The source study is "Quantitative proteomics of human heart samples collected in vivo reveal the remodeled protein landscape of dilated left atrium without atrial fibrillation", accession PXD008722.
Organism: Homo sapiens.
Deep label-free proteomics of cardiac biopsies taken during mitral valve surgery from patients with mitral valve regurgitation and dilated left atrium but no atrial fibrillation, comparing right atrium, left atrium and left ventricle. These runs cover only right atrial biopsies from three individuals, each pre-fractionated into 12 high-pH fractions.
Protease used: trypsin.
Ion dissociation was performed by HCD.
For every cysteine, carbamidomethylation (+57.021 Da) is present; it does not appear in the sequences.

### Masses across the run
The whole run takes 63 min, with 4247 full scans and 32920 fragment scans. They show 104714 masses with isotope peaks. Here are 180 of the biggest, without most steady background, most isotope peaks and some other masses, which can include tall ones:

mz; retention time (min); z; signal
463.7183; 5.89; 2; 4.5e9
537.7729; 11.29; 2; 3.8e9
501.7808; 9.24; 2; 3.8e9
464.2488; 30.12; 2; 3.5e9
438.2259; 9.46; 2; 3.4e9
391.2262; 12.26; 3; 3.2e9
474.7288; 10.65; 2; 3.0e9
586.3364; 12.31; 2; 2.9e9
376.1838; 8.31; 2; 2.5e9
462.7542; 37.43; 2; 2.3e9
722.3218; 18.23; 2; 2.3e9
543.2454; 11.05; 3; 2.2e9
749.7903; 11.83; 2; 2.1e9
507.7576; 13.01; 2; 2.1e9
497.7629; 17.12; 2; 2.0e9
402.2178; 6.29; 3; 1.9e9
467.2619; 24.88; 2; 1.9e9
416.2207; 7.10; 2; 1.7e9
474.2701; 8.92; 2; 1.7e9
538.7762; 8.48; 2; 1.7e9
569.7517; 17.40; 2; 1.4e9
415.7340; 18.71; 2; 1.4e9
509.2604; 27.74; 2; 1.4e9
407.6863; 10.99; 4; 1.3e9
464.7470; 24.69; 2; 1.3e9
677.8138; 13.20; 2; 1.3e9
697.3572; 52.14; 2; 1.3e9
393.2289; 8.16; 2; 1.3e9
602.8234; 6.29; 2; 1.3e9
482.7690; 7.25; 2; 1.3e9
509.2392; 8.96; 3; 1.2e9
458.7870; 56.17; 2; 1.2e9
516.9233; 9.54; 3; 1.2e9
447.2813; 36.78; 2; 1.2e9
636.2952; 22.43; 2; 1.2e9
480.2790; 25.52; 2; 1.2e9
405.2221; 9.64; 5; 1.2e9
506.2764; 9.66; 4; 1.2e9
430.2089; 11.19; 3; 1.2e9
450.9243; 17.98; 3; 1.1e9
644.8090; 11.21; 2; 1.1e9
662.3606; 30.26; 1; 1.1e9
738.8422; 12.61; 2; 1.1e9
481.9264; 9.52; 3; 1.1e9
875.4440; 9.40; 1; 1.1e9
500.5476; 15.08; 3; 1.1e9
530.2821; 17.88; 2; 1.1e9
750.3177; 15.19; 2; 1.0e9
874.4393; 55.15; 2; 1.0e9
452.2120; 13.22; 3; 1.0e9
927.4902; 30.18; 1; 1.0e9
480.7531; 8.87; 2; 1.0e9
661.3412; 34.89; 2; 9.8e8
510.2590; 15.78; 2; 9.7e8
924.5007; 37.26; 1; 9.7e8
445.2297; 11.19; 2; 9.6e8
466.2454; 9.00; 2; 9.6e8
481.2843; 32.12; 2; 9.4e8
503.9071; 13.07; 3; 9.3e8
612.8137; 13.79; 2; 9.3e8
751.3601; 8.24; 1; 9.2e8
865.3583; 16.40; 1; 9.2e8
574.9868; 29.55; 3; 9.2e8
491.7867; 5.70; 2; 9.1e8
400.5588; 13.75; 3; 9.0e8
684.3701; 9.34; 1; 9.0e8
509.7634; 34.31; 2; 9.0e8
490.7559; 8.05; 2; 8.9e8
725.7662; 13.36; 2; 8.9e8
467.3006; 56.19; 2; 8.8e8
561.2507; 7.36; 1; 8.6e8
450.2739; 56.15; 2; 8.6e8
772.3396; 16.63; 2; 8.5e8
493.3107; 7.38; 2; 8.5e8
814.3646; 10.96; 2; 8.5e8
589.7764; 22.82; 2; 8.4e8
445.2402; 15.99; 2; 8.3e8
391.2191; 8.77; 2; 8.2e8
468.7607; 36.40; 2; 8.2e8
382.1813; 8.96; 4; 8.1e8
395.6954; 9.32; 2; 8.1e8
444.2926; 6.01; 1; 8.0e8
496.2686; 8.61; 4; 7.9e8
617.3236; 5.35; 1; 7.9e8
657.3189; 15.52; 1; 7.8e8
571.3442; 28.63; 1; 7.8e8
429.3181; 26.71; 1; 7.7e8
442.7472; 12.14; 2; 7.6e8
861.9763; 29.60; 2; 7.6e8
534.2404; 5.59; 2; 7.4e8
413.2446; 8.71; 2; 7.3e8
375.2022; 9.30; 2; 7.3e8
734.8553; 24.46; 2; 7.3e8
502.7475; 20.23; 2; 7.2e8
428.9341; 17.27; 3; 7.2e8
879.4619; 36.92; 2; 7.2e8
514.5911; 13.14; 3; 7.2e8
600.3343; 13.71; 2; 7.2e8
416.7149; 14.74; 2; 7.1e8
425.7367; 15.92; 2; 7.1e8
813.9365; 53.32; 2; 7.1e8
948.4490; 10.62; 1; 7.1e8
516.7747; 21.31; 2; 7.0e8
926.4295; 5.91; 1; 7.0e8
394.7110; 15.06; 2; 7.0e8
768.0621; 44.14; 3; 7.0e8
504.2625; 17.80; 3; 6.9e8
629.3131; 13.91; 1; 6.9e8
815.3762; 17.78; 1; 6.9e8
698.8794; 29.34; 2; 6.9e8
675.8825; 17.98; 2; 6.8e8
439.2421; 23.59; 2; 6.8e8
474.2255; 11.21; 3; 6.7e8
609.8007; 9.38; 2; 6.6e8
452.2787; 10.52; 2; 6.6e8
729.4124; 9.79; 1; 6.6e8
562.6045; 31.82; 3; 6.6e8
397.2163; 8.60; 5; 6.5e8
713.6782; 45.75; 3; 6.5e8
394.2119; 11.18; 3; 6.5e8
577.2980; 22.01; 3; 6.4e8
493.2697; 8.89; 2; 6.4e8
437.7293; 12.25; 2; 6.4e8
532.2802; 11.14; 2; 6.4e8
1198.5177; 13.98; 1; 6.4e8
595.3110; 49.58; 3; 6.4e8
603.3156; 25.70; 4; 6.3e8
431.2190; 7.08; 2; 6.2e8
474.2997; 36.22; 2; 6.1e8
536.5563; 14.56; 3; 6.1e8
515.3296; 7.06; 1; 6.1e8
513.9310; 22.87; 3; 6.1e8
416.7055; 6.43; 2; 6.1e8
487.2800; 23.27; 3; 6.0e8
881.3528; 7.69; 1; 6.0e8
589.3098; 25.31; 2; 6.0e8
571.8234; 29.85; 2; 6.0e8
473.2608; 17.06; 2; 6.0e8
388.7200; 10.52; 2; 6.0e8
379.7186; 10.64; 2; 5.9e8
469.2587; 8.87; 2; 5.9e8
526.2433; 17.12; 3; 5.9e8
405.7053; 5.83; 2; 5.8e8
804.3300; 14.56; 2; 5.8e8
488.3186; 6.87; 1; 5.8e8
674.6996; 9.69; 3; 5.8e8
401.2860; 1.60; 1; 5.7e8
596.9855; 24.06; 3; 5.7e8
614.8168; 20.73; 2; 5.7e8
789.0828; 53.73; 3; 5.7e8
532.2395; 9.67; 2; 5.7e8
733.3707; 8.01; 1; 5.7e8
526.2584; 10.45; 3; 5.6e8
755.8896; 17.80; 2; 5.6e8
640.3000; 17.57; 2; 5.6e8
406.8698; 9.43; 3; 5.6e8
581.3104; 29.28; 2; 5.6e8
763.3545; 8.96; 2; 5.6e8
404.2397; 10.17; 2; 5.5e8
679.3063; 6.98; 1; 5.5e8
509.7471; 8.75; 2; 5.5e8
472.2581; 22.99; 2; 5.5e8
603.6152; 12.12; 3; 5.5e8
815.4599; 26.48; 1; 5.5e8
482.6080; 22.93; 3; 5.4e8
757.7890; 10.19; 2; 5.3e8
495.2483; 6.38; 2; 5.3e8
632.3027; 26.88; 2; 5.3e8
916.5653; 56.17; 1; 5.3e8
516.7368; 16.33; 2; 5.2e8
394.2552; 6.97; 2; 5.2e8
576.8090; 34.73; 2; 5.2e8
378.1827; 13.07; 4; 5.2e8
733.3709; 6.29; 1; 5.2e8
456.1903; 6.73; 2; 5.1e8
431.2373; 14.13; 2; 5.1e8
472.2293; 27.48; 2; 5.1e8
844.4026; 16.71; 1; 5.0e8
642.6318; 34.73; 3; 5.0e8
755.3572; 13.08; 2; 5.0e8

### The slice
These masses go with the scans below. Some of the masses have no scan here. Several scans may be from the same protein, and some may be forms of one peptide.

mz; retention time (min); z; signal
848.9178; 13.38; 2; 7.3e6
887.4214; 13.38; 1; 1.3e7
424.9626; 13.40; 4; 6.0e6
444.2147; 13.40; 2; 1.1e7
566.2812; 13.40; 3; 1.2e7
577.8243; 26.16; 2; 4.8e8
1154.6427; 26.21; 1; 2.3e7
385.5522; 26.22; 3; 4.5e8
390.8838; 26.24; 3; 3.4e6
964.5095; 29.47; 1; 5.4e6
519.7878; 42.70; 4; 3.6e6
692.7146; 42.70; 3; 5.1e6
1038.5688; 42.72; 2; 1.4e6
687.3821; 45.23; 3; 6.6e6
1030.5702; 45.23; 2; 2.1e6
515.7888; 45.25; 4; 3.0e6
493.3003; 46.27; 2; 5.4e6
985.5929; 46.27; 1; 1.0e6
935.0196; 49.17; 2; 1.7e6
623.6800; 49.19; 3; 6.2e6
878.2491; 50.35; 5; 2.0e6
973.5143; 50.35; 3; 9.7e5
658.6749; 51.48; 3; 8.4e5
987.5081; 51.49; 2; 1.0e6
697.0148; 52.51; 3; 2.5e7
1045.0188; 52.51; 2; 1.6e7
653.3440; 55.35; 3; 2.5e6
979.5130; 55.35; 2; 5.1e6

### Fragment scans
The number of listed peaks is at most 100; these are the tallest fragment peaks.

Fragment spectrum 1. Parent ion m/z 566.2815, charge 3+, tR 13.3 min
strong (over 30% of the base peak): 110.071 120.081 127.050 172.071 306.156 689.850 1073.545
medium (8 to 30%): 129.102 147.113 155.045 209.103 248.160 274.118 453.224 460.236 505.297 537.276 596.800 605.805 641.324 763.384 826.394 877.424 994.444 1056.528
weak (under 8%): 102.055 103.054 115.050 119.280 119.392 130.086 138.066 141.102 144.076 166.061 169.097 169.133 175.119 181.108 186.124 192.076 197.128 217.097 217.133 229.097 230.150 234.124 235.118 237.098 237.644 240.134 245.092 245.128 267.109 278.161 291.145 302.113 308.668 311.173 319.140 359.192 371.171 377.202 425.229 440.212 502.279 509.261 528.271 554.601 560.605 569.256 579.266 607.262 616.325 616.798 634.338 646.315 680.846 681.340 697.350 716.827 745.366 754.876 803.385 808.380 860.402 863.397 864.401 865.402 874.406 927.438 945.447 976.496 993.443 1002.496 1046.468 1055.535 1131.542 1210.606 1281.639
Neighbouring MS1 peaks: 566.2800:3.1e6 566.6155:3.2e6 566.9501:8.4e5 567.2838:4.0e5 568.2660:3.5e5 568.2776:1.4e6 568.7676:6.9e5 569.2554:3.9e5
Candidate: GNFPAHPVNEEKETK (very strong, 99%)
From: Isoform 4 of Microtubule-associated protein 4 (MAP4, P27816-4)
Fragment assignments:
* 102.06 = immonium E
* 110.07 = immonium H
* 120.08 = immonium F
* 129.10 = y1-H2O
* 130.09 = y1-NH3
* 141.10 = internal PA-CO
* 144.08 = a2
* 147.11 = y1
* 155.05 = b2-NH3
* 169.10 = internal PA
* 169.13 = internal PV-CO
* 172.07 = b2
* 181.11 = internal AH-CO
* 197.13 = internal PV
* 209.10 = internal AH
* 217.13 = internal FP-CO
* 230.15 = y2-H2O
* 235.12 = internal HP
* 245.13 = internal FP
* 248.16 = y2
* 291.15 = a3
* 302.11 = b3-NH3
* 306.16 = internal PAH
* 308.67 = y5-H2O^2+
* 311.17 = internal PVN
* 319.14 = b3
* 359.19 = y3-H2O
* 377.20 = y3
* 440.21 = internal PVNE
* 453.22 = internal FPAH
* 460.24 = y12^3+
* 502.28 = internal PAHPV
* 505.30 = y4
* 509.26 = y13^3+
* 528.27 = y9-H2O^2+
* 537.28 = y9^2+
* 560.61 = precursor-NH3^3+
* 569.26 = internal PVNEE
* 596.80 = y10-H2O^2+
* 605.81 = y10^2+
* 607.26 = b6-NH3
* 616.33 = y5-H2O
* 634.34 = y5
* 641.32 = y11^2+
* 680.85 = y12-H2O^2+
* 681.34 = y12-NH3^2+
* 689.85 = y12^2+
* 697.35 = internal PVNEEK
* 716.83 = b13-NH3^2+
* 745.37 = y6-H2O
* 754.88 = y13-NH3^2+
* 763.38 = y6
* 803.39 = b8-NH3
* 860.40 = y7-NH3
* 877.42 = y7
* 976.50 = y8
* 1046.47 = b10-NH3
* 1055.54 = y9-H2O
* 1056.53 = y9-NH3
* 1073.55 = y9
* 1210.61 = y10
* 1281.64 = y11

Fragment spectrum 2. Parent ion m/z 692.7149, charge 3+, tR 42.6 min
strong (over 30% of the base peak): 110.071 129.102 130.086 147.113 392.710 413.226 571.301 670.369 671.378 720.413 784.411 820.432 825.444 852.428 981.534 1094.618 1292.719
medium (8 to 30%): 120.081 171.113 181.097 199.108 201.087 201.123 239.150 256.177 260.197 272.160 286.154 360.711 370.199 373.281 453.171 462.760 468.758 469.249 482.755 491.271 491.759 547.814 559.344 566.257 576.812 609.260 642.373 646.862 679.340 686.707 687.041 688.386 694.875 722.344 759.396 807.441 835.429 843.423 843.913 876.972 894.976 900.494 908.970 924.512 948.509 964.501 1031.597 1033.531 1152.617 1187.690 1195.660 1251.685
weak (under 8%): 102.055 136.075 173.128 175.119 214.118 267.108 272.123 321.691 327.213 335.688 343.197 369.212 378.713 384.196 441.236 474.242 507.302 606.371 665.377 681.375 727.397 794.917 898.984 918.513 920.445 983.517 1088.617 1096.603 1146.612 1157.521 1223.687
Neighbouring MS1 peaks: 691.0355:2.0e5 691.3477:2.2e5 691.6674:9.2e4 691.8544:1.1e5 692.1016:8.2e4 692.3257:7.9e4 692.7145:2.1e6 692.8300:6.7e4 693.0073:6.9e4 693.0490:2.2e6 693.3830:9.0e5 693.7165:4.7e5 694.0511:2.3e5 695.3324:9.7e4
Candidate: VRAPM[Oxidation]VNPTLGVHEADLLK (very strong, 99%)
From: NAD(P) transhydrogenase, mitochondrial (NNT, Q13423)
Fragment assignments:
* 102.06 = immonium E
* 110.07 = immonium H
* 120.08 = b2-NH3^2+
* 129.10 = y1-H2O
* 130.09 = y1-NH3
* 147.11 = y1
* 171.11 = internal LG
* 181.10 = internal PT-H2O
* 199.11 = internal PT
* 201.09 = internal EA
* 214.12 = internal VN
* 239.15 = b2-NH3
* 256.18 = b2
* 260.20 = y2
* 267.11 = internal HE
* 272.16 = internal TLG
* 286.15 = b5^2+
* 327.21 = b3
* 335.69 = b6^2+
* 369.21 = internal PTLG
* 373.28 = y3
* 384.20 = b7-NH3^2+
* 392.71 = b7^2+
* 413.23 = y7^2+
* 441.24 = b8^2+
* 453.17 = internal HEAD
* 462.76 = y8^2+
* 482.76 = b9-H2O^2+
* 491.27 = y9^2+
* 491.76 = b9^2+
* 507.30 = b5-CH4SO
* 547.81 = y10^2+
* 559.34 = y5
* 571.30 = b5
* 576.81 = b11^2+
* 606.37 = b6-CH4SO
* 642.37 = a6
* 646.86 = y12^2+
* 670.37 = b6
* 671.38 = precursor-CH4SO^3+
* 686.71 = precursor-H2O^3+
* 687.04 = precursor-NH3^3+
* 688.39 = y6
* 694.88 = b13^2+
* 720.41 = b7-CH4SO
* 759.40 = b14^2+
* 784.41 = b7
* 794.92 = b15^2+
* 807.44 = y7-H2O
* 825.44 = y7
* 843.42 = b16-H2O^2+
* 843.91 = b16-NH3^2+
* 852.43 = b16^2+
* 908.97 = b17^2+
* 918.51 = b9-CH4SO
* 924.51 = y8
* 964.50 = b9-H2O
* 981.53 = y9
* 1031.60 = b10-CH4SO
* 1088.62 = b11-CH4SO
* 1094.62 = y10
* 1152.62 = b11
* 1187.69 = b12-CH4SO
* 1195.66 = y11
* 1223.69 = a12
* 1251.69 = b12
* 1292.72 = y12

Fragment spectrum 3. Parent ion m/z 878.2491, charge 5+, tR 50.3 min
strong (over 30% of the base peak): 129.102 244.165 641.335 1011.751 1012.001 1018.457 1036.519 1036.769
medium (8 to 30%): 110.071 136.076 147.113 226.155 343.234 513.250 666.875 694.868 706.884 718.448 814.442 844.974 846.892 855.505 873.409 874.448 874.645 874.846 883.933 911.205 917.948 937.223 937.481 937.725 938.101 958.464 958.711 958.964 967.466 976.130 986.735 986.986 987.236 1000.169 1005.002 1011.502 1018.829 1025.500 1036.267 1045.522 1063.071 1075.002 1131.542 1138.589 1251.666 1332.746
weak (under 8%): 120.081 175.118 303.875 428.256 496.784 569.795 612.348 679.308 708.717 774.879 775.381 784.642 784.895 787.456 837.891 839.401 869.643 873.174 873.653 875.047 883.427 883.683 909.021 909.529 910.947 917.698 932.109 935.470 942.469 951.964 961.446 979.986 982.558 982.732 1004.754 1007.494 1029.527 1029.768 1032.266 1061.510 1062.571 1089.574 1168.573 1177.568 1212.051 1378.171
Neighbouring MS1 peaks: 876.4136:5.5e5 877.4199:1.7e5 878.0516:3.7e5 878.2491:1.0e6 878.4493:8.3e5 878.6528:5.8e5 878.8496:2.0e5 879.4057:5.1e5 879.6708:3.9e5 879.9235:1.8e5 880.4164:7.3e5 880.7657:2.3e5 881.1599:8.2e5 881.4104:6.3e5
Candidate: IAGRQDPGTELLHCENEDLICFKDIKPAATHHYLVVPK with an M+2 precursor (very strong, 99%)
From: Adenosine 5'-monophosphoramidase HINT3 (HINT3, Q9NQE9)
Fragment assignments:
* 110.07 = immonium H
* 120.08 = immonium F
* 129.10 = y1-H2O
* 136.08 = immonium Y
* 147.11 = y1
* 226.16 = y2-H2O
* 244.17 = y2
* 343.23 = y3
* 428.26 = y7^2+
* 496.78 = y8^2+
* 513.25 = b10^2+
* 569.80 = b11^2+
* 641.34 = b6
* 666.88 = y12^2+
* 679.31 = b18^3+
* 694.87 = b13^2+
* 708.72 = y18^3+
* 718.45 = y6
* 774.88 = b14^2+
* 775.38 = b14^2+ 13C
* 787.46 = y14^2+
* 839.40 = b15^2+
* 844.97 = y15^2+
* 855.51 = y7
* 874.45 = precursor-NH3^5+
* 874.65 = precursor-NH3^5+ 13C
* 874.85 = precursor-NH3^5+ 13C2
* 875.05 = precursor-NH3^5+ 13C3
* 909.02 = y16^2+
* 909.53 = y16^2+ 13C
* 938.10 = b24^3+
* 982.56 = y17^2+
* 1007.49 = b10-H2O
* 1018.46 = b18^2+
* 1025.50 = b10
* 1045.52 = y26^3+
* 1062.57 = y18^2+
* 1063.07 = y18^2+ 13C
* 1075.00 = b19^2+
* 1131.54 = b20^2+
* 1138.59 = b11
* 1177.57 = b31^3+
* 1251.67 = b12
* 1332.75 = y12

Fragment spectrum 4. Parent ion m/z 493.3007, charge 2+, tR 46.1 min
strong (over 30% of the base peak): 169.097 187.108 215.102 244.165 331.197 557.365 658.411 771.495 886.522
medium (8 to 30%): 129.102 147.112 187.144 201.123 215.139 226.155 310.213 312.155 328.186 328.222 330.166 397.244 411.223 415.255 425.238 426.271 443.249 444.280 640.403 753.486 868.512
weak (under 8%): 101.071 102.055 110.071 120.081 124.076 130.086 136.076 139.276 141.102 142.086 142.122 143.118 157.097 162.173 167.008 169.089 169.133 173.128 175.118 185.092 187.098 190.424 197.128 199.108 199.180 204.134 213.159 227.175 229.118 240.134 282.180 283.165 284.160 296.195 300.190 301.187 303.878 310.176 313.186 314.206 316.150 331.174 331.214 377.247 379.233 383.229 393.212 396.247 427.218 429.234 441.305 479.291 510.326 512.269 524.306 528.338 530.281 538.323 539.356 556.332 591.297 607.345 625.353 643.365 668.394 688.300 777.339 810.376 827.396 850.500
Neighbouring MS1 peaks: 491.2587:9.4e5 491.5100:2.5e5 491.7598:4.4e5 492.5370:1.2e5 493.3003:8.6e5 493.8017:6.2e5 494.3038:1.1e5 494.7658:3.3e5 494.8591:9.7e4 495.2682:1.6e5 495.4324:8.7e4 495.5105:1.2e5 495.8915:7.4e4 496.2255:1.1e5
Candidate: VDLTLLSPK (very strong, 99%)
From: Isoform 4 of Microtubule-associated protein 4 (MAP4, P27816-4)
Fragment assignments:
* 129.10 = y1-H2O
* 130.09 = y1-NH3
* 147.11 = y1
* 157.10 = internal SP-CO
* 173.13 = internal LS-CO
* 185.09 = internal SP
* 187.11 = a2
* 187.14 = internal LT-CO
* 197.13 = internal LT-H2O
* 199.18 = internal LL-CO
* 201.12 = internal LS
* 215.10 = b2
* 215.14 = internal LT
* 226.16 = y2-H2O
* 227.18 = internal LL
* 229.12 = internal DL
* 244.17 = y2
* 296.20 = internal LLS-H2O
* 300.19 = a3
* 310.18 = b3-H2O
* 310.21 = internal LTL-H2O
* 312.16 = internal DLT-H2O
* 313.19 = y3-H2O
* 314.21 = internal LLS
* 328.19 = b3
* 328.22 = internal LTL
* 330.17 = internal DLT
* 331.20 = y3
* 377.25 = y7-H2O^2+
* 411.22 = b4-H2O
* 415.26 = internal TLLS
* 426.27 = y4-H2O
* 429.23 = b4
* 441.31 = internal LTLL
* 443.25 = internal DLTL
* 444.28 = y4
* 524.31 = b5-H2O
* 539.36 = y5-H2O
* 557.37 = y5
* 640.40 = y6-H2O
* 658.41 = y6
* 753.49 = y7-H2O
* 771.50 = y7
* 868.51 = y8-H2O
* 886.52 = y8

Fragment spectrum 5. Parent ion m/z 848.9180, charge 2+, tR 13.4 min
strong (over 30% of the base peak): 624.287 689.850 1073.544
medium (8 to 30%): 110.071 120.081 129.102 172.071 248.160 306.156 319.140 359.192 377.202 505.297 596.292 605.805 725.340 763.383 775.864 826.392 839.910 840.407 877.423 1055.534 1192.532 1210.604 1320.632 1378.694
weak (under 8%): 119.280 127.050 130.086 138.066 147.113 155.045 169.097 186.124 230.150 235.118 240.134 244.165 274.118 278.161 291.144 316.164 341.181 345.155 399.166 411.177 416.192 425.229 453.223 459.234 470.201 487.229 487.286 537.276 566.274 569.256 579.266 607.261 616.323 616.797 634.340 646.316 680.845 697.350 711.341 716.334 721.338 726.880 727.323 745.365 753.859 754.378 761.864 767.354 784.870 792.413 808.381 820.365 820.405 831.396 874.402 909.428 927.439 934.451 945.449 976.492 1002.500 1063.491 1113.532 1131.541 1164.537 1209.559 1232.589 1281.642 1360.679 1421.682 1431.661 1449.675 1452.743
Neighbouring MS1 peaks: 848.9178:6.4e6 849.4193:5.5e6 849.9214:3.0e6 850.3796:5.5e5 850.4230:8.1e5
Same neutral mass as scan 1, at another charge and at about the same time. Shared peaks include scan 1's y7, y8, y9, y9^2+, y10, y10^2+, y11 and y12^2+.
Candidate: GNFPAHPVNEEKETK (very strong, 99%)
From: Isoform 4 of Microtubule-associated protein 4 (MAP4, P27816-4)
Fragment assignments:
* 110.07 = immonium H
* 120.08 = immonium F
* 129.10 = y1-H2O
* 130.09 = y1-NH3
* 147.11 = y1
* 155.05 = b2-NH3
* 169.10 = internal PA
* 172.07 = b2
* 230.15 = y2-H2O
* 235.12 = internal HP
* 248.16 = y2
* 291.14 = a3
* 306.16 = internal PAH
* 316.16 = internal FPA
* 319.14 = b3
* 359.19 = y3-H2O
* 377.20 = y3
* 399.17 = b4-NH3
* 416.19 = b4
* 453.22 = internal FPAH
* 459.23 = a5
* 470.20 = b5-NH3
* 487.23 = b5
* 487.29 = y4-H2O
* 505.30 = y4
* 537.28 = y9^2+
* 569.26 = internal PVNEE
* 596.29 = a6
* 605.81 = y10^2+
* 607.26 = b6-NH3
* 616.32 = y5-H2O
* 624.29 = b6
* 634.34 = y5
* 680.85 = y12-H2O^2+
* 689.85 = y12^2+
* 697.35 = internal PVNEEK
* 716.33 = b13-H2O^2+
* 721.34 = b7
* 725.34 = b13^2+
* 745.37 = y6-H2O
* 754.38 = y13-H2O^2+
* 763.38 = y6
* 767.35 = b14-NH3^2+
* 775.86 = b14^2+
* 792.41 = a8
* 820.41 = b8
* 839.91 = precursor-H2O^2+
* 840.41 = precursor-NH3^2+
* 877.42 = y7
* 934.45 = b9
* 976.49 = y8
* 1055.53 = y9-H2O
* 1063.49 = b10
* 1073.54 = y9
* 1164.54 = a11
* 1192.53 = b11
* 1210.60 = y10
* 1281.64 = y11
* 1320.63 = b12
* 1360.68 = y12-H2O
* 1378.69 = y12
* 1421.68 = a13
* 1431.66 = b13-H2O
* 1449.68 = b13

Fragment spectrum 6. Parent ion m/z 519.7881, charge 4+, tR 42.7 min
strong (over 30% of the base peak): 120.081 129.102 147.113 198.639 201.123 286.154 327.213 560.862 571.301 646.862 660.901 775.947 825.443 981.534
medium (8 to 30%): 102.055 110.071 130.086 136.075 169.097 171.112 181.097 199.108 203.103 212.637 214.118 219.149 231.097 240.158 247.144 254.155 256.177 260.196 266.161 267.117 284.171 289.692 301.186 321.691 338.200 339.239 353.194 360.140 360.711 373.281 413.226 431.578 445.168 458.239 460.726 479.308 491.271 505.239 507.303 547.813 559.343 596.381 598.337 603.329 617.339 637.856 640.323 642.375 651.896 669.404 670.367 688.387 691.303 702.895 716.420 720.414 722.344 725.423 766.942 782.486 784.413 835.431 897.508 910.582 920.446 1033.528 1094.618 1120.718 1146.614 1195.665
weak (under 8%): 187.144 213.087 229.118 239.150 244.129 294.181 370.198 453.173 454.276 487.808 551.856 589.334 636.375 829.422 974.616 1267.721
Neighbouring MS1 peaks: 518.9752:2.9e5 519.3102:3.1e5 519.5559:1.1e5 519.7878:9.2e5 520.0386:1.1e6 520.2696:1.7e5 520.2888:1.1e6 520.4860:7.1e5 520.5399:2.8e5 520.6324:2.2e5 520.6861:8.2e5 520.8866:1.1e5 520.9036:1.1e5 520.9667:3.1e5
Same neutral mass as scan 2, in a different charge state and at about the same time. The peaks in common include that scan's y7, y7^2+, y9, y9^2+, y10, y10^2+, y11 and y12^2+.
Candidate: VRAPM[Oxidation]VNPTLGVHEADLLK (very strong, 99%)
From: NAD(P) transhydrogenase, mitochondrial (NNT, Q13423)
Fragment assignments:
* 102.06 = immonium E
* 110.07 = immonium H
* 120.08 = b2-NH3^2+
* 129.10 = y1-H2O
* 130.09 = y1-NH3
* 147.11 = y1
* 169.10 = internal AP
* 171.11 = internal LG
* 181.10 = internal PT-H2O
* 187.14 = y3^2+
* 199.11 = internal PT
* 201.12 = internal DL-CO
* 212.64 = b4^2+
* 214.12 = internal VN
* 229.12 = internal DL
* 239.15 = b2-NH3
* 256.18 = b2
* 260.20 = y2
* 286.15 = b5^2+
* 327.21 = b3
* 373.28 = y3
* 413.23 = y7^2+
* 431.58 = y12^3+
* 453.17 = internal HEAD
* 491.27 = y9^2+
* 507.30 = b5-CH4SO
* 547.81 = y10^2+
* 559.34 = y5
* 571.30 = b5
* 589.33 = y11-H2O^2+
* 598.34 = y11^2+
* 617.34 = b12-H2O^2+
* 637.86 = y12-H2O^2+
* 642.38 = a6
* 646.86 = y12^2+
* 670.37 = b6
* 688.39 = y6
* 720.41 = b7-CH4SO
* 784.41 = b7
* 825.44 = y7
* 981.53 = y9
* 1094.62 = y10
* 1195.67 = y11

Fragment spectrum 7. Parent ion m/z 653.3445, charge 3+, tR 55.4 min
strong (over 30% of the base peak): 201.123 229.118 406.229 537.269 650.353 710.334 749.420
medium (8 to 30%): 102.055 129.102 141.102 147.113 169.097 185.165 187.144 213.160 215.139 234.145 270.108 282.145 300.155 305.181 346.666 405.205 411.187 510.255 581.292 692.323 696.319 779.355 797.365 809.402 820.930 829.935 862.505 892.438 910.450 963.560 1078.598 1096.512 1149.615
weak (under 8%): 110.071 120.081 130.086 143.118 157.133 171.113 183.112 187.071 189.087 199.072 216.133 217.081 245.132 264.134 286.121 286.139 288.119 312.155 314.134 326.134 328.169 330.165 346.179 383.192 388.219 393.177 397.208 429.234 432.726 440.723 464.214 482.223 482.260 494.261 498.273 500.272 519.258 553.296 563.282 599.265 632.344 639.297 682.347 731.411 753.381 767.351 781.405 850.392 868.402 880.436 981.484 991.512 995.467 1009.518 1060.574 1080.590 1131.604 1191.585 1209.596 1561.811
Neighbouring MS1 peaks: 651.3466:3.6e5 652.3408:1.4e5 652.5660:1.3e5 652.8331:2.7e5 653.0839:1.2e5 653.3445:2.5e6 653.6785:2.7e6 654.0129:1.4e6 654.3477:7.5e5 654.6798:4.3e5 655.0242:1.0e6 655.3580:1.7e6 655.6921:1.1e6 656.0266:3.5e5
Candidate: VEAPPSEVADTLVIMTASK (very strong, 99%)
From: Isoform 4 of Microtubule-associated protein 4 (MAP4, P27816-4)
Fragment assignments:
* 102.06 = immonium E
* 129.10 = y1-H2O
* 130.09 = y1-NH3
* 141.10 = internal AP-CO
* 143.12 = internal VA-CO
* 147.11 = y1
* 169.10 = internal AP
* 171.11 = internal VA
* 185.17 = internal LV-CO
* 187.07 = internal AD
* 187.14 = internal TL-CO
* 189.09 = internal SE-CO
* 199.07 = internal SE-H2O
* 201.12 = a2
* 213.16 = internal LV
* 215.14 = internal TL
* 216.13 = y2-H2O
* 217.08 = internal SE
* 229.12 = b2
* 234.15 = y2
* 245.13 = internal IM
* 270.11 = internal ADT-H2O
* 282.15 = b3-H2O
* 286.14 = internal VAD
* 288.12 = internal ADT
* 300.16 = b3
* 305.18 = y3
* 312.16 = internal DTL-H2O
* 314.13 = internal PSE
* 328.17 = internal IMT-H2O
* 330.17 = internal DTL
* 346.18 = internal IMT
* 388.22 = y4-H2O
* 397.21 = b4
* 406.23 = y4
* 411.19 = internal PPSE
* 429.23 = internal DTLV
* 494.26 = b5
* 510.26 = internal PPSEV
* 519.26 = y5-H2O
* 537.27 = y5
* 553.30 = a6
* 563.28 = b6-H2O
* 581.29 = b6
* 599.27 = internal PSEVAD
* 632.34 = y6-H2O
* 650.35 = y6
* 692.32 = b7-H2O
* 710.33 = b7
* 731.41 = y7-H2O
* 749.42 = y7
* 781.41 = y15^2+
* 809.40 = b8
* 820.93 = y16-H2O^2+
* 829.94 = y16^2+
* 862.51 = y8
* 880.44 = b9
* 963.56 = y9
* 995.47 = b10
* 1060.57 = y10-H2O
* 1096.51 = b11
* 1131.60 = y11-H2O
* 1149.62 = y11
* 1191.59 = b12-H2O
* 1209.60 = b12
* 1561.81 = y15

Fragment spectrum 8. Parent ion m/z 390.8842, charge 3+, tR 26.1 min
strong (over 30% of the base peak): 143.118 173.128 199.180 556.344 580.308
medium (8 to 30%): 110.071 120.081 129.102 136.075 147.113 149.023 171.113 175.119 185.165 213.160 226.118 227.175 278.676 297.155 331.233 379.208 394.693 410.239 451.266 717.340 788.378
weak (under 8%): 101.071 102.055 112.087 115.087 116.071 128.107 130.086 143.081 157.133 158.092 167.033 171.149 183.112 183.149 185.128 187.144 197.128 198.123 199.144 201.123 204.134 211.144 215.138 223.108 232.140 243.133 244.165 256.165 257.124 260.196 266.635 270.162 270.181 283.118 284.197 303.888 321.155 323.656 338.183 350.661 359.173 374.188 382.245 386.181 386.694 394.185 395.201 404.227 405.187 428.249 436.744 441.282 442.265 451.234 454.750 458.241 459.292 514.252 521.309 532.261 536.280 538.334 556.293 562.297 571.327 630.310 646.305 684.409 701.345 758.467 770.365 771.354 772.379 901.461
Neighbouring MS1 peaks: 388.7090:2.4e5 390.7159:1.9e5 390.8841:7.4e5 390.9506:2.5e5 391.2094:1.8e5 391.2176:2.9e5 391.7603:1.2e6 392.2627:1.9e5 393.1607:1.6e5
Candidate: AVVLAANH[Oxidation]FGR (moderate, 75%); another sequence or form (very weak, 25%)
From: NAD(P) transhydrogenase, mitochondrial (NNT, Q13423), if the peptide is right
Fragment assignments:
* 110.07 = immonium H
* 112.09 = immonium R-NH3
* 120.08 = immonium F
* 143.12 = a2
* 158.09 = y1-NH3
* 171.11 = b2
* 175.12 = y1
* 232.14 = y2
* 256.17 = internal LAA
* 257.12 = internal AAN
* 266.64 = y4^2+
* 270.18 = b3
* 284.20 = internal VLA
* 323.66 = y5^2+
* 350.66 = y6-NH3^2+
* 359.17 = y6^2+
* 379.21 = y3
* 386.18 = y7-NH3^2+
* 394.69 = y7^2+
* 451.23 = y8^2+
* 514.25 = y4-H2O
* 532.26 = y4
* 646.31 = y5
* 717.34 = y6
* 771.35 = y7-NH3
* 788.38 = y7
* 901.46 = y8

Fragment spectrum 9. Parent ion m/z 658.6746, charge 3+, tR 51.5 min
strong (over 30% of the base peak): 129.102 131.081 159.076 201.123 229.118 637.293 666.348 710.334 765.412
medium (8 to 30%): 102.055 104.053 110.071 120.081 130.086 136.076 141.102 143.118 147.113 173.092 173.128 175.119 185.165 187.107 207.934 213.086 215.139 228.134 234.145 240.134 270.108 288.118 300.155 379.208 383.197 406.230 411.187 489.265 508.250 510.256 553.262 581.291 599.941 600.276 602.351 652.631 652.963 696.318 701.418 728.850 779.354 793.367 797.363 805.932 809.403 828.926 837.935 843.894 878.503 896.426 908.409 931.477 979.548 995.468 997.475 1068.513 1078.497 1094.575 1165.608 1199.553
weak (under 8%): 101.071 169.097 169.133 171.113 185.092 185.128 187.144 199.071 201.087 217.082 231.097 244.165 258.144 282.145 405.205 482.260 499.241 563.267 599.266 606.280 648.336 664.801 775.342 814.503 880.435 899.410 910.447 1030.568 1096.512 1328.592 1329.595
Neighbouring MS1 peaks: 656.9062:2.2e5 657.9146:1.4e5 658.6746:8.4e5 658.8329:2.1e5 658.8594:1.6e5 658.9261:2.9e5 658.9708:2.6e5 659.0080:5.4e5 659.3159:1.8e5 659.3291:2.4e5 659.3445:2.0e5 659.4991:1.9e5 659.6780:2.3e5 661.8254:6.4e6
Compared with scan 7, this peptide measures about 15.99 Da heavier. Recurring here: that scan's b7, b8, b9, b10, b11, y1, y2 and y4. Moved by the same mass: that scan's y5 to 553.26, y6 to 666.35, y7 to 765.41, y8 to 878.50, y9 to 979.55.
Candidate: VEAPPSEVADTLVIM[Oxidation]TASK (very strong, 99%)
From: Isoform 4 of Microtubule-associated protein 4 (MAP4, P27816-4)
Fragment assignments:
* 102.06 = immonium E
* 104.05 = immonium M
* 129.10 = y1-H2O
* 130.09 = y1-NH3
* 147.11 = y1
* 201.12 = a2
* 229.12 = b2
* 234.15 = y2
* 270.11 = internal ADT-H2O
* 282.15 = b3-H2O
* 288.12 = internal ADT
* 300.16 = b3
* 406.23 = y4
* 411.19 = internal PPSE
* 489.27 = y5-CH4SO
* 510.26 = internal PPSEV
* 553.26 = y5
* 581.29 = b6
* 599.27 = internal PSEVAD
* 602.35 = y6-CH4SO
* 648.34 = y6-H2O
* 666.35 = y6
* 701.42 = y7-CH4SO
* 710.33 = b7
* 765.41 = y7
* 805.93 = y16-CH4SO^2+
* 809.40 = b8
* 814.50 = y8-CH4SO
* 828.93 = y16-H2O^2+
* 837.94 = y16^2+
* 878.50 = y8
* 880.44 = b9
* 979.55 = y9
* 995.47 = b10
* 1068.51 = a11
* 1078.50 = b11-H2O
* 1094.58 = y10
* 1096.51 = b11
* 1165.61 = y11

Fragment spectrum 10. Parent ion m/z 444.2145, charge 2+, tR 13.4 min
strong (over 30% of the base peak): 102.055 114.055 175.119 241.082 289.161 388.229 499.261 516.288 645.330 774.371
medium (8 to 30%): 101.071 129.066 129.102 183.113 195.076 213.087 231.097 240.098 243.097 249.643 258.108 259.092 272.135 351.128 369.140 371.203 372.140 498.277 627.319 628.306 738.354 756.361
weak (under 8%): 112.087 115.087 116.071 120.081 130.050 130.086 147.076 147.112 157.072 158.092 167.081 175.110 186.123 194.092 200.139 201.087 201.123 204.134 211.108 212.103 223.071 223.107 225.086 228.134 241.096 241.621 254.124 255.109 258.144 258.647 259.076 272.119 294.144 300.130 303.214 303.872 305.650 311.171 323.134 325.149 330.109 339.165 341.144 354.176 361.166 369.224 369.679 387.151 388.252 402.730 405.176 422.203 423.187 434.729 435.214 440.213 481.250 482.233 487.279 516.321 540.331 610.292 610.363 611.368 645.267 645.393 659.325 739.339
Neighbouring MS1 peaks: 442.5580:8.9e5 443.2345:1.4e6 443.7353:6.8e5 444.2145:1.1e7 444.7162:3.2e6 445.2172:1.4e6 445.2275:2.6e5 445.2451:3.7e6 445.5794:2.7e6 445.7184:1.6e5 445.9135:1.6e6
Candidate: [Acetyl]-AEEQVNR (very strong, 99%)
From: Adenosine 5'-monophosphoramidase HINT3 (HINT3, Q9NQE9)
Fragment assignments:
* 101.07 = immonium Q
* 102.06 = immonium E
* 112.09 = immonium R-NH3
* 114.06 = b1
* 158.09 = y1-NH3
* 175.12 = y1
* 200.14 = internal QV-CO
* 225.09 = b2-H2O
* 228.13 = internal QV
* 231.10 = internal EE-CO
* 240.10 = internal EQ-H2O
* 241.08 = internal EE-H2O
* 243.10 = b2
* 258.11 = internal EQ
* 258.65 = y4^2+
* 259.09 = internal EE
* 272.14 = y2-NH3
* 289.16 = y2
* 369.14 = internal EEQ-H2O
* 371.20 = y3-NH3
* 372.14 = b3
* 387.15 = internal EEQ
* 388.23 = y3
* 498.28 = y4-H2O
* 499.26 = y4-NH3
* 516.29 = y4
* 627.32 = y5-H2O
* 628.31 = y5-NH3
* 645.33 = y5
* 756.36 = y6-H2O
* 774.37 = y6

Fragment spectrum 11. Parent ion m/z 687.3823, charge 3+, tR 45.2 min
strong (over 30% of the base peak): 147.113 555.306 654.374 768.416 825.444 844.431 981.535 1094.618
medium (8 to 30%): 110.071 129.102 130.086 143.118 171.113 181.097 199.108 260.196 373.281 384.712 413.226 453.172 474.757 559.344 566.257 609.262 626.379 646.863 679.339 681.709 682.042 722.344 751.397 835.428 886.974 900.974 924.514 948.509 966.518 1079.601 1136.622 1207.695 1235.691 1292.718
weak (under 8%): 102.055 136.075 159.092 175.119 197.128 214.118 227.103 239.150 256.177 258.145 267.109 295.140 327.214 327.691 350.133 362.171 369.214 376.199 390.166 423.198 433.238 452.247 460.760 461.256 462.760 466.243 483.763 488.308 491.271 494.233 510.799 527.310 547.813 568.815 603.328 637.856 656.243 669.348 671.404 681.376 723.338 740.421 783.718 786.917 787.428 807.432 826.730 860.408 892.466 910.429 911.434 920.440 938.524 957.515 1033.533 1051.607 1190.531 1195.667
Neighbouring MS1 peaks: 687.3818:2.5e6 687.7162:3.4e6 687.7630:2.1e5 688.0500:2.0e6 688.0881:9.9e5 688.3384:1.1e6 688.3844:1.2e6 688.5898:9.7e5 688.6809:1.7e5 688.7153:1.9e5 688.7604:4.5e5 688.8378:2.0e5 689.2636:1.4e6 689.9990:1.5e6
Against scan 2, this peptide measures about 16.00 Da lighter. The peaks in common include scan 2's y8^2+, y9, y9^2+, y10, y10^2+, y11, y12 and y12^2+. Moved by the same mass, divided by the ion's charge: that scan's b5 to 555.31, b6 to 654.37, b6^2+ to 327.69, b7 to 768.42, b7^2+ to 384.71.
Candidate: VRAPMVNPTLGVHEADLLK (very strong, 99%)
From: NAD(P) transhydrogenase, mitochondrial (NNT, Q13423)
Fragment assignments:
* 102.06 = immonium E
* 110.07 = immonium H
* 129.10 = y1-H2O
* 130.09 = y1-NH3
* 143.12 = internal LG-CO
* 147.11 = y1
* 171.11 = internal LG
* 181.10 = internal PT-H2O
* 199.11 = internal PT
* 214.12 = internal VN
* 239.15 = b2-NH3
* 256.18 = b2
* 260.20 = y2
* 267.11 = internal HE
* 327.21 = b3
* 327.69 = b6^2+
* 369.21 = internal PTLG
* 373.28 = y3
* 376.20 = b7-NH3^2+
* 384.71 = b7^2+
* 413.23 = y7^2+
* 423.20 = internal GVHE
* 433.24 = b8^2+
* 453.17 = internal HEAD
* 462.76 = y8^2+
* 474.76 = b9-H2O^2+
* 483.76 = b9^2+
* 488.31 = y4
* 491.27 = y9^2+
* 527.31 = a5
* 547.81 = y10^2+
* 555.31 = b5
* 559.34 = y5
* 568.82 = b11^2+
* 626.38 = a6
* 637.86 = y12-H2O^2+
* 646.86 = y12^2+
* 654.37 = b6
* 681.38 = precursor-H2O^3+
* 681.71 = precursor-NH3^3+
* 682.04 = precursor-NH3^3+ 13C
* 740.42 = a7
* 751.40 = b14^2+
* 768.42 = b7
* 786.92 = b15^2+
* 807.43 = y7-H2O
* 825.44 = y7
* 835.43 = b16-H2O^2+
* 844.43 = b16^2+
* 892.47 = b17-NH3^2+
* 900.97 = b17^2+
* 924.51 = y8
* 938.52 = a9
* 948.51 = b9-H2O
* 957.52 = b18^2+
* 966.52 = b9
* 981.54 = y9
* 1051.61 = a10
* 1079.60 = b10
* 1094.62 = y10
* 1136.62 = b11
* 1195.67 = y11
* 1207.70 = a12
* 1235.69 = b12
* 1292.72 = y12

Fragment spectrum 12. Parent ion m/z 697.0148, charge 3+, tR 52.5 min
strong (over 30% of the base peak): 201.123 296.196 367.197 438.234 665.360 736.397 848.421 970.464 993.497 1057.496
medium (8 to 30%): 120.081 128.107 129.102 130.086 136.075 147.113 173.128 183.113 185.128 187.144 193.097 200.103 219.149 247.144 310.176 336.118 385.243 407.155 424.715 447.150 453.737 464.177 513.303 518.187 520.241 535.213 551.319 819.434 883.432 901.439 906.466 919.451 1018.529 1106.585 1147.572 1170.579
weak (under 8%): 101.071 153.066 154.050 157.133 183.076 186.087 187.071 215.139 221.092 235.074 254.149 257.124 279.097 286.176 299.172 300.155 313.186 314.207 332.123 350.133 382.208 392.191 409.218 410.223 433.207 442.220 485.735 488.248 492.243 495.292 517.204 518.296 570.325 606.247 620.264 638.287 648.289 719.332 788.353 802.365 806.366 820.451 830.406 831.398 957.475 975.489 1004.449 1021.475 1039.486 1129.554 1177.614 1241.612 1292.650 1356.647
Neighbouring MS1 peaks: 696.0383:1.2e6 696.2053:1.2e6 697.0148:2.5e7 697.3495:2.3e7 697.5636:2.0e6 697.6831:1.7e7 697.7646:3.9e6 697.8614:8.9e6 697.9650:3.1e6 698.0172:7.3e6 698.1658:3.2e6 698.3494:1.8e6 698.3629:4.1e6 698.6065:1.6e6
Candidate: VTIAQGYDALSSM[Oxidation]ANIAGYK (very strong, 99%)
From: NAD(P) transhydrogenase, mitochondrial (NNT, Q13423)
Fragment assignments:
* 101.07 = immonium Q
* 129.10 = y1-H2O
* 130.09 = y1-NH3
* 136.08 = immonium Y
* 147.11 = y1
* 157.13 = internal IA-CO
* 173.13 = a2
* 183.11 = b2-H2O
* 185.13 = internal IA
* 186.09 = internal QG
* 187.07 = internal DA
* 187.14 = internal TI-CO
* 193.10 = internal GY-CO
* 200.10 = internal AQ
* 201.12 = b2
* 215.14 = internal TI
* 221.09 = internal GY
* 235.07 = internal SM[Oxidation]
* 257.12 = internal AQG
* 279.10 = internal YD
* 286.18 = internal TIA
* 296.20 = b3-H2O
* 299.17 = internal ANI
* 300.16 = internal DAL
* 310.18 = y2
* 313.19 = internal IAQ
* 314.21 = b3
* 336.12 = internal GYD
* 350.13 = internal YDA
* 367.20 = y3
* 385.24 = b4
* 407.16 = internal GYDA
* 410.22 = y8-CH4SO^2+
* 438.23 = y4
* 442.22 = y8^2+
* 453.74 = y9-CH4SO^2+
* 464.18 = internal QGYD
* 485.74 = y9^2+
* 495.29 = b5-H2O
* 513.30 = b5
* 520.24 = y10-H2O^2+
* 551.32 = y5
* 570.33 = b6
* 665.36 = y6
* 736.40 = y7
* 819.43 = y8-CH4SO
* 830.41 = b8-H2O
* 848.42 = b8
* 883.43 = y8
* 901.44 = b9-H2O
* 906.47 = y9-CH4SO
* 919.45 = b9
* 970.46 = y9
* 993.50 = y10-CH4SO
* 1039.49 = y10-H2O
* 1057.50 = y10
* 1106.59 = y11-CH4SO
* 1170.58 = y11
* 1177.61 = y12-CH4SO
* 1241.61 = y12
* 1292.65 = y13-CH4SO
* 1356.65 = y13

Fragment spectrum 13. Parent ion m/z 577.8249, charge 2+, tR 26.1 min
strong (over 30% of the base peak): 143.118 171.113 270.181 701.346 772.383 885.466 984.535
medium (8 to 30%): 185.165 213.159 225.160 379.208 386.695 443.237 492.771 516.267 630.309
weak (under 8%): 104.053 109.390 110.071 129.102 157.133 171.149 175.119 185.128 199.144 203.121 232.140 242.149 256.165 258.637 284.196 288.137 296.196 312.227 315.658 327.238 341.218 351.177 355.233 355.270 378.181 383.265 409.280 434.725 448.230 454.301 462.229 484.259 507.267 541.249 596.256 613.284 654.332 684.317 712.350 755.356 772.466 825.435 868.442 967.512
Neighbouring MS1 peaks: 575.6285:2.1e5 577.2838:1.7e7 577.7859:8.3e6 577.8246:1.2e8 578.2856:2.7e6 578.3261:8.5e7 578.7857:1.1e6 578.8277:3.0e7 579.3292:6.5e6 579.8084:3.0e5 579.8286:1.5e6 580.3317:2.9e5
Candidate: AVVLAANHFGR (very strong, 99%)
From: NAD(P) transhydrogenase, mitochondrial (NNT, Q13423)
Fragment assignments:
* 110.07 = immonium H
* 143.12 = a2
* 157.13 = internal LA-CO
* 171.11 = b2
* 171.15 = internal VV-CO
* 175.12 = y1
* 185.13 = internal LA
* 185.17 = internal VL-CO
* 199.14 = internal VV
* 213.16 = internal VL
* 232.14 = y2
* 256.17 = internal LAA
* 270.18 = b3
* 284.20 = internal VLA
* 312.23 = internal VVL
* 315.66 = y5^2+
* 351.18 = y6^2+
* 355.23 = internal VLAA
* 355.27 = a4
* 378.18 = y7-NH3^2+
* 379.21 = y3
* 383.27 = b4
* 386.70 = y7^2+
* 434.73 = y8-NH3^2+
* 443.24 = y8^2+
* 454.30 = b5
* 484.26 = y9-NH3^2+
* 492.77 = y9^2+
* 516.27 = y4
* 613.28 = y5-NH3
* 630.31 = y5
* 684.32 = y6-NH3
* 701.35 = y6
* 755.36 = y7-NH3
* 772.38 = y7
* 868.44 = y8-NH3
* 885.47 = y8
* 967.51 = y9-NH3
* 984.54 = y9

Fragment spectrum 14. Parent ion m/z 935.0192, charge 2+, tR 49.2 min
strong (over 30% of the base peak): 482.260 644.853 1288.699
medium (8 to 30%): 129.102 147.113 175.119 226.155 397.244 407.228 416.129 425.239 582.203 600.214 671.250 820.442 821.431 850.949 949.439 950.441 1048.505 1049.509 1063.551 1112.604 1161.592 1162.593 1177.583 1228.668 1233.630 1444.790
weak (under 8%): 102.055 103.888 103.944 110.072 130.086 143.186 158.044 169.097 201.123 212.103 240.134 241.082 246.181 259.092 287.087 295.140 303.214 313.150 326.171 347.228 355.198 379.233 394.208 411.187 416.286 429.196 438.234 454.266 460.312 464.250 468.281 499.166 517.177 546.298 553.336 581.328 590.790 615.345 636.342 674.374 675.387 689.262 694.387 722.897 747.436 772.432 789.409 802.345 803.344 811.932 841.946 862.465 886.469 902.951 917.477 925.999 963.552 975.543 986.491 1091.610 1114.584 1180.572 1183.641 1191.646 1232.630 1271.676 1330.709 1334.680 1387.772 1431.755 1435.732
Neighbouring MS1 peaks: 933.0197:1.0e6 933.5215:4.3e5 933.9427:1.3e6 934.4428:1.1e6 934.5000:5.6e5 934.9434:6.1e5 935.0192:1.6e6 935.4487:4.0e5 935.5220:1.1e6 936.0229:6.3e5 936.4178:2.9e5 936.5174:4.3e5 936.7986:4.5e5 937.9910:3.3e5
Candidate: [Gln->pyro-Glu]-QLTVGVPKEIFQNEKR (very strong, 99%)
From: NAD(P) transhydrogenase, mitochondrial (NNT, Q13423)
Fragment assignments:
* 102.06 = immonium E
* 175.12 = y1
* 303.21 = y2
* 326.17 = b3
* 355.20 = internal PKE
* 397.24 = a4
* 407.23 = b4-H2O
* 425.24 = b4
* 454.27 = a5
* 464.25 = b5-H2O
* 468.28 = internal PKEI
* 482.26 = b5
* 546.30 = y4
* 553.34 = a6
* 581.33 = b6
* 615.35 = internal PKEIF
* 636.34 = y10-NH3^2+
* 644.85 = y10^2+
* 694.39 = y11^2+
* 722.90 = y12^2+
* 772.43 = y13^2+
* 821.43 = y6
* 917.48 = y7-NH3
* 1063.55 = y8
* 1191.65 = y9
* 1271.68 = y10-NH3
* 1288.70 = y10
* 1387.77 = y11
* 1444.79 = y12

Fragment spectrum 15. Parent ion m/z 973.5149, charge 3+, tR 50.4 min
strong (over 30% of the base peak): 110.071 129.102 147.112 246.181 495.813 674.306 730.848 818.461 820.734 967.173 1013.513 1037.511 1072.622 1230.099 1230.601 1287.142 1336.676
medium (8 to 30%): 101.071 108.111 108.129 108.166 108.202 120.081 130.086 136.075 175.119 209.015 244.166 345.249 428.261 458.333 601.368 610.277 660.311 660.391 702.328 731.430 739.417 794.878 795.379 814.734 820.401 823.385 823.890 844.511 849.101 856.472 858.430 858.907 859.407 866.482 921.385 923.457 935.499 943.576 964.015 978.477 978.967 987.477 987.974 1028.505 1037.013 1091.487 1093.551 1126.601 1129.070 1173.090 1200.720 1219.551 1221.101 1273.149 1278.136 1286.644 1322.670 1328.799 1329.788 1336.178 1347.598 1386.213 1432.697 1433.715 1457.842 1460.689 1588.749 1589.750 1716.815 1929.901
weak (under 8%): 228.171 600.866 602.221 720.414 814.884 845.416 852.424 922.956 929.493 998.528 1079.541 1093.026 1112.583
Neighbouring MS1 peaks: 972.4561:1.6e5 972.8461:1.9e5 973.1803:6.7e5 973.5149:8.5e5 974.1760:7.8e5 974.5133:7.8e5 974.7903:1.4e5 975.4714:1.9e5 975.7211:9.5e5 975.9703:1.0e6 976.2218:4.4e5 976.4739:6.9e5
Candidate: FSDDHYRVAGAQIQGAKEVLASDLVVK with an M+2 precursor (very strong, 99%)
From: NAD(P) transhydrogenase, mitochondrial (NNT, Q13423)
Fragment assignments:
* 101.07 = immonium Q
* 110.07 = immonium H
* 120.08 = immonium F
* 129.10 = y1-H2O
* 130.09 = y1-NH3
* 136.08 = immonium Y
* 147.11 = y1
* 228.17 = y2-H2O
* 246.18 = y2
* 345.25 = y3
* 458.33 = y4
* 600.87 = y11^2+
* 601.37 = y11^2+ 13C
* 602.22 = b5
* 610.28 = b11^2+
* 660.39 = y6
* 674.31 = b12^2+
* 720.41 = y14-NH3^2+
* 730.85 = b13^2+
* 731.43 = y7
* 794.88 = b14^2+
* 795.38 = b14^2+ 13C
* 823.39 = b15^2+
* 823.89 = b15^2+ 13C
* 844.51 = y8
* 856.47 = y24^3+
* 858.91 = b16^2+
* 859.41 = b16^2+ 13C
* 921.39 = b7
* 922.96 = b17^2+
* 923.46 = b17^2+ 13C
* 943.58 = y9
* 967.17 = precursor-NH3^3+
* 978.48 = b18-H2O^2+
* 978.97 = b18-NH3^2+
* 987.48 = b18^2+
* 987.97 = b18^2+ 13C
* 1028.51 = b19-NH3^2+
* 1037.01 = b19^2+
* 1037.51 = b19^2+ 13C
* 1072.62 = y10
* 1091.49 = b9
* 1093.55 = b20^2+
* 1129.07 = b21^2+
* 1200.72 = y11
* 1219.55 = b11
* 1221.10 = b23-H2O^2+
* 1230.10 = b23^2+
* 1230.60 = b23^2+ 13C
* 1278.14 = b24-NH3^2+
* 1286.64 = b24^2+
* 1287.14 = b24^2+ 13C
* 1336.18 = b25^2+
* 1336.68 = b25^2+ 13C
* 1347.60 = b12
* 1432.70 = a13
* 1460.69 = b13
* 1588.75 = b14
* 1589.75 = b14 13C
* 1716.82 = b16

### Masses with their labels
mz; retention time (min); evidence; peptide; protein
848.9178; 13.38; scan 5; GNFPAHPVNEEKETK; MAP4
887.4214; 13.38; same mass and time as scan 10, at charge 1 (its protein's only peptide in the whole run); [Acetyl]-AEEQVNR; HINT3 (rests on one peptide)
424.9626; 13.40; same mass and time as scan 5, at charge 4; GNFPAHPVNEEKETK; MAP4
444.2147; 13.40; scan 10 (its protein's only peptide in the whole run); [Acetyl]-AEEQVNR; HINT3 (rests on one peptide)
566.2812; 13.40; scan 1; GNFPAHPVNEEKETK; MAP4
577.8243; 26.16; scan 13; AVVLAANHFGR; NNT
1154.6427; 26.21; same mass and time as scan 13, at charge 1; AVVLAANHFGR; NNT
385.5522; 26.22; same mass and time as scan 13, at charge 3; AVVLAANHFGR; NNT
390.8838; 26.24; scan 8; AVVLAANH[Oxidation]FGR (uncertain); NNT, if the peptide is right
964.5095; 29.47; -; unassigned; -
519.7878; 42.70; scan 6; VRAPM[Oxidation]VNPTLGVHEADLLK; NNT
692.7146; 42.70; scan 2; VRAPM[Oxidation]VNPTLGVHEADLLK; NNT
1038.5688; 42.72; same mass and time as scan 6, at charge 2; VRAPM[Oxidation]VNPTLGVHEADLLK; NNT
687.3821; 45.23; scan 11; VRAPMVNPTLGVHEADLLK; NNT
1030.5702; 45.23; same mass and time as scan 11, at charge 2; VRAPMVNPTLGVHEADLLK; NNT
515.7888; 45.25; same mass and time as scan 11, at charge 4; VRAPMVNPTLGVHEADLLK; NNT
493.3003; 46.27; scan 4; VDLTLLSPK; MAP4
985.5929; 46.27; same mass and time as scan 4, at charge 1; VDLTLLSPK; MAP4
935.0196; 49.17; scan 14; [Gln->pyro-Glu]-QLTVGVPKEIFQNEKR; NNT
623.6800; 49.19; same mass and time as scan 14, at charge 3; [Gln->pyro-Glu]-QLTVGVPKEIFQNEKR; NNT
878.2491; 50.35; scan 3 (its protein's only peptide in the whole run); IAGRQDPGTELLHCENEDLICFKDIKPAATHHYLVVPK with an M+2 precursor; HINT3 (rests on one peptide)
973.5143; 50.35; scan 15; FSDDHYRVAGAQIQGAKEVLASDLVVK with an M+2 precursor; NNT
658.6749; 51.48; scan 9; VEAPPSEVADTLVIM[Oxidation]TASK; MAP4
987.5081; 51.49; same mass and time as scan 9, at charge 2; VEAPPSEVADTLVIM[Oxidation]TASK; MAP4
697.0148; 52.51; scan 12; VTIAQGYDALSSM[Oxidation]ANIAGYK; NNT
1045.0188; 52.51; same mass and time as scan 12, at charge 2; VTIAQGYDALSSM[Oxidation]ANIAGYK; NNT
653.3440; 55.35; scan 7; VEAPPSEVADTLVIMTASK; MAP4
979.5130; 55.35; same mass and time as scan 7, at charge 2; VEAPPSEVADTLVIMTASK; MAP4

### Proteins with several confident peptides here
- Scans 1, 4, 5, 7 and 9: 3 peptides of Isoform 4 of Microtubule-associated protein 4 (MAP4, P27816-4). These scans cover residues 207-221, 263-271 and 308-326 of its 872 residues.
- Scans 2, 6, 11, 12, 13, 14 and 15: 5 peptides of NAD(P) transhydrogenase, mitochondrial (NNT, Q13423). These scans cover residues 56-71, 101-146 and 183-213 of its 1086 residues. Scan 8 may belong here too.
- Scans 3 and 10: 2 peptides of Adenosine 5'-monophosphoramidase HINT3 (HINT3, Q9NQE9). These scans cover residues 2-8 and 53-90 of its 182 residues.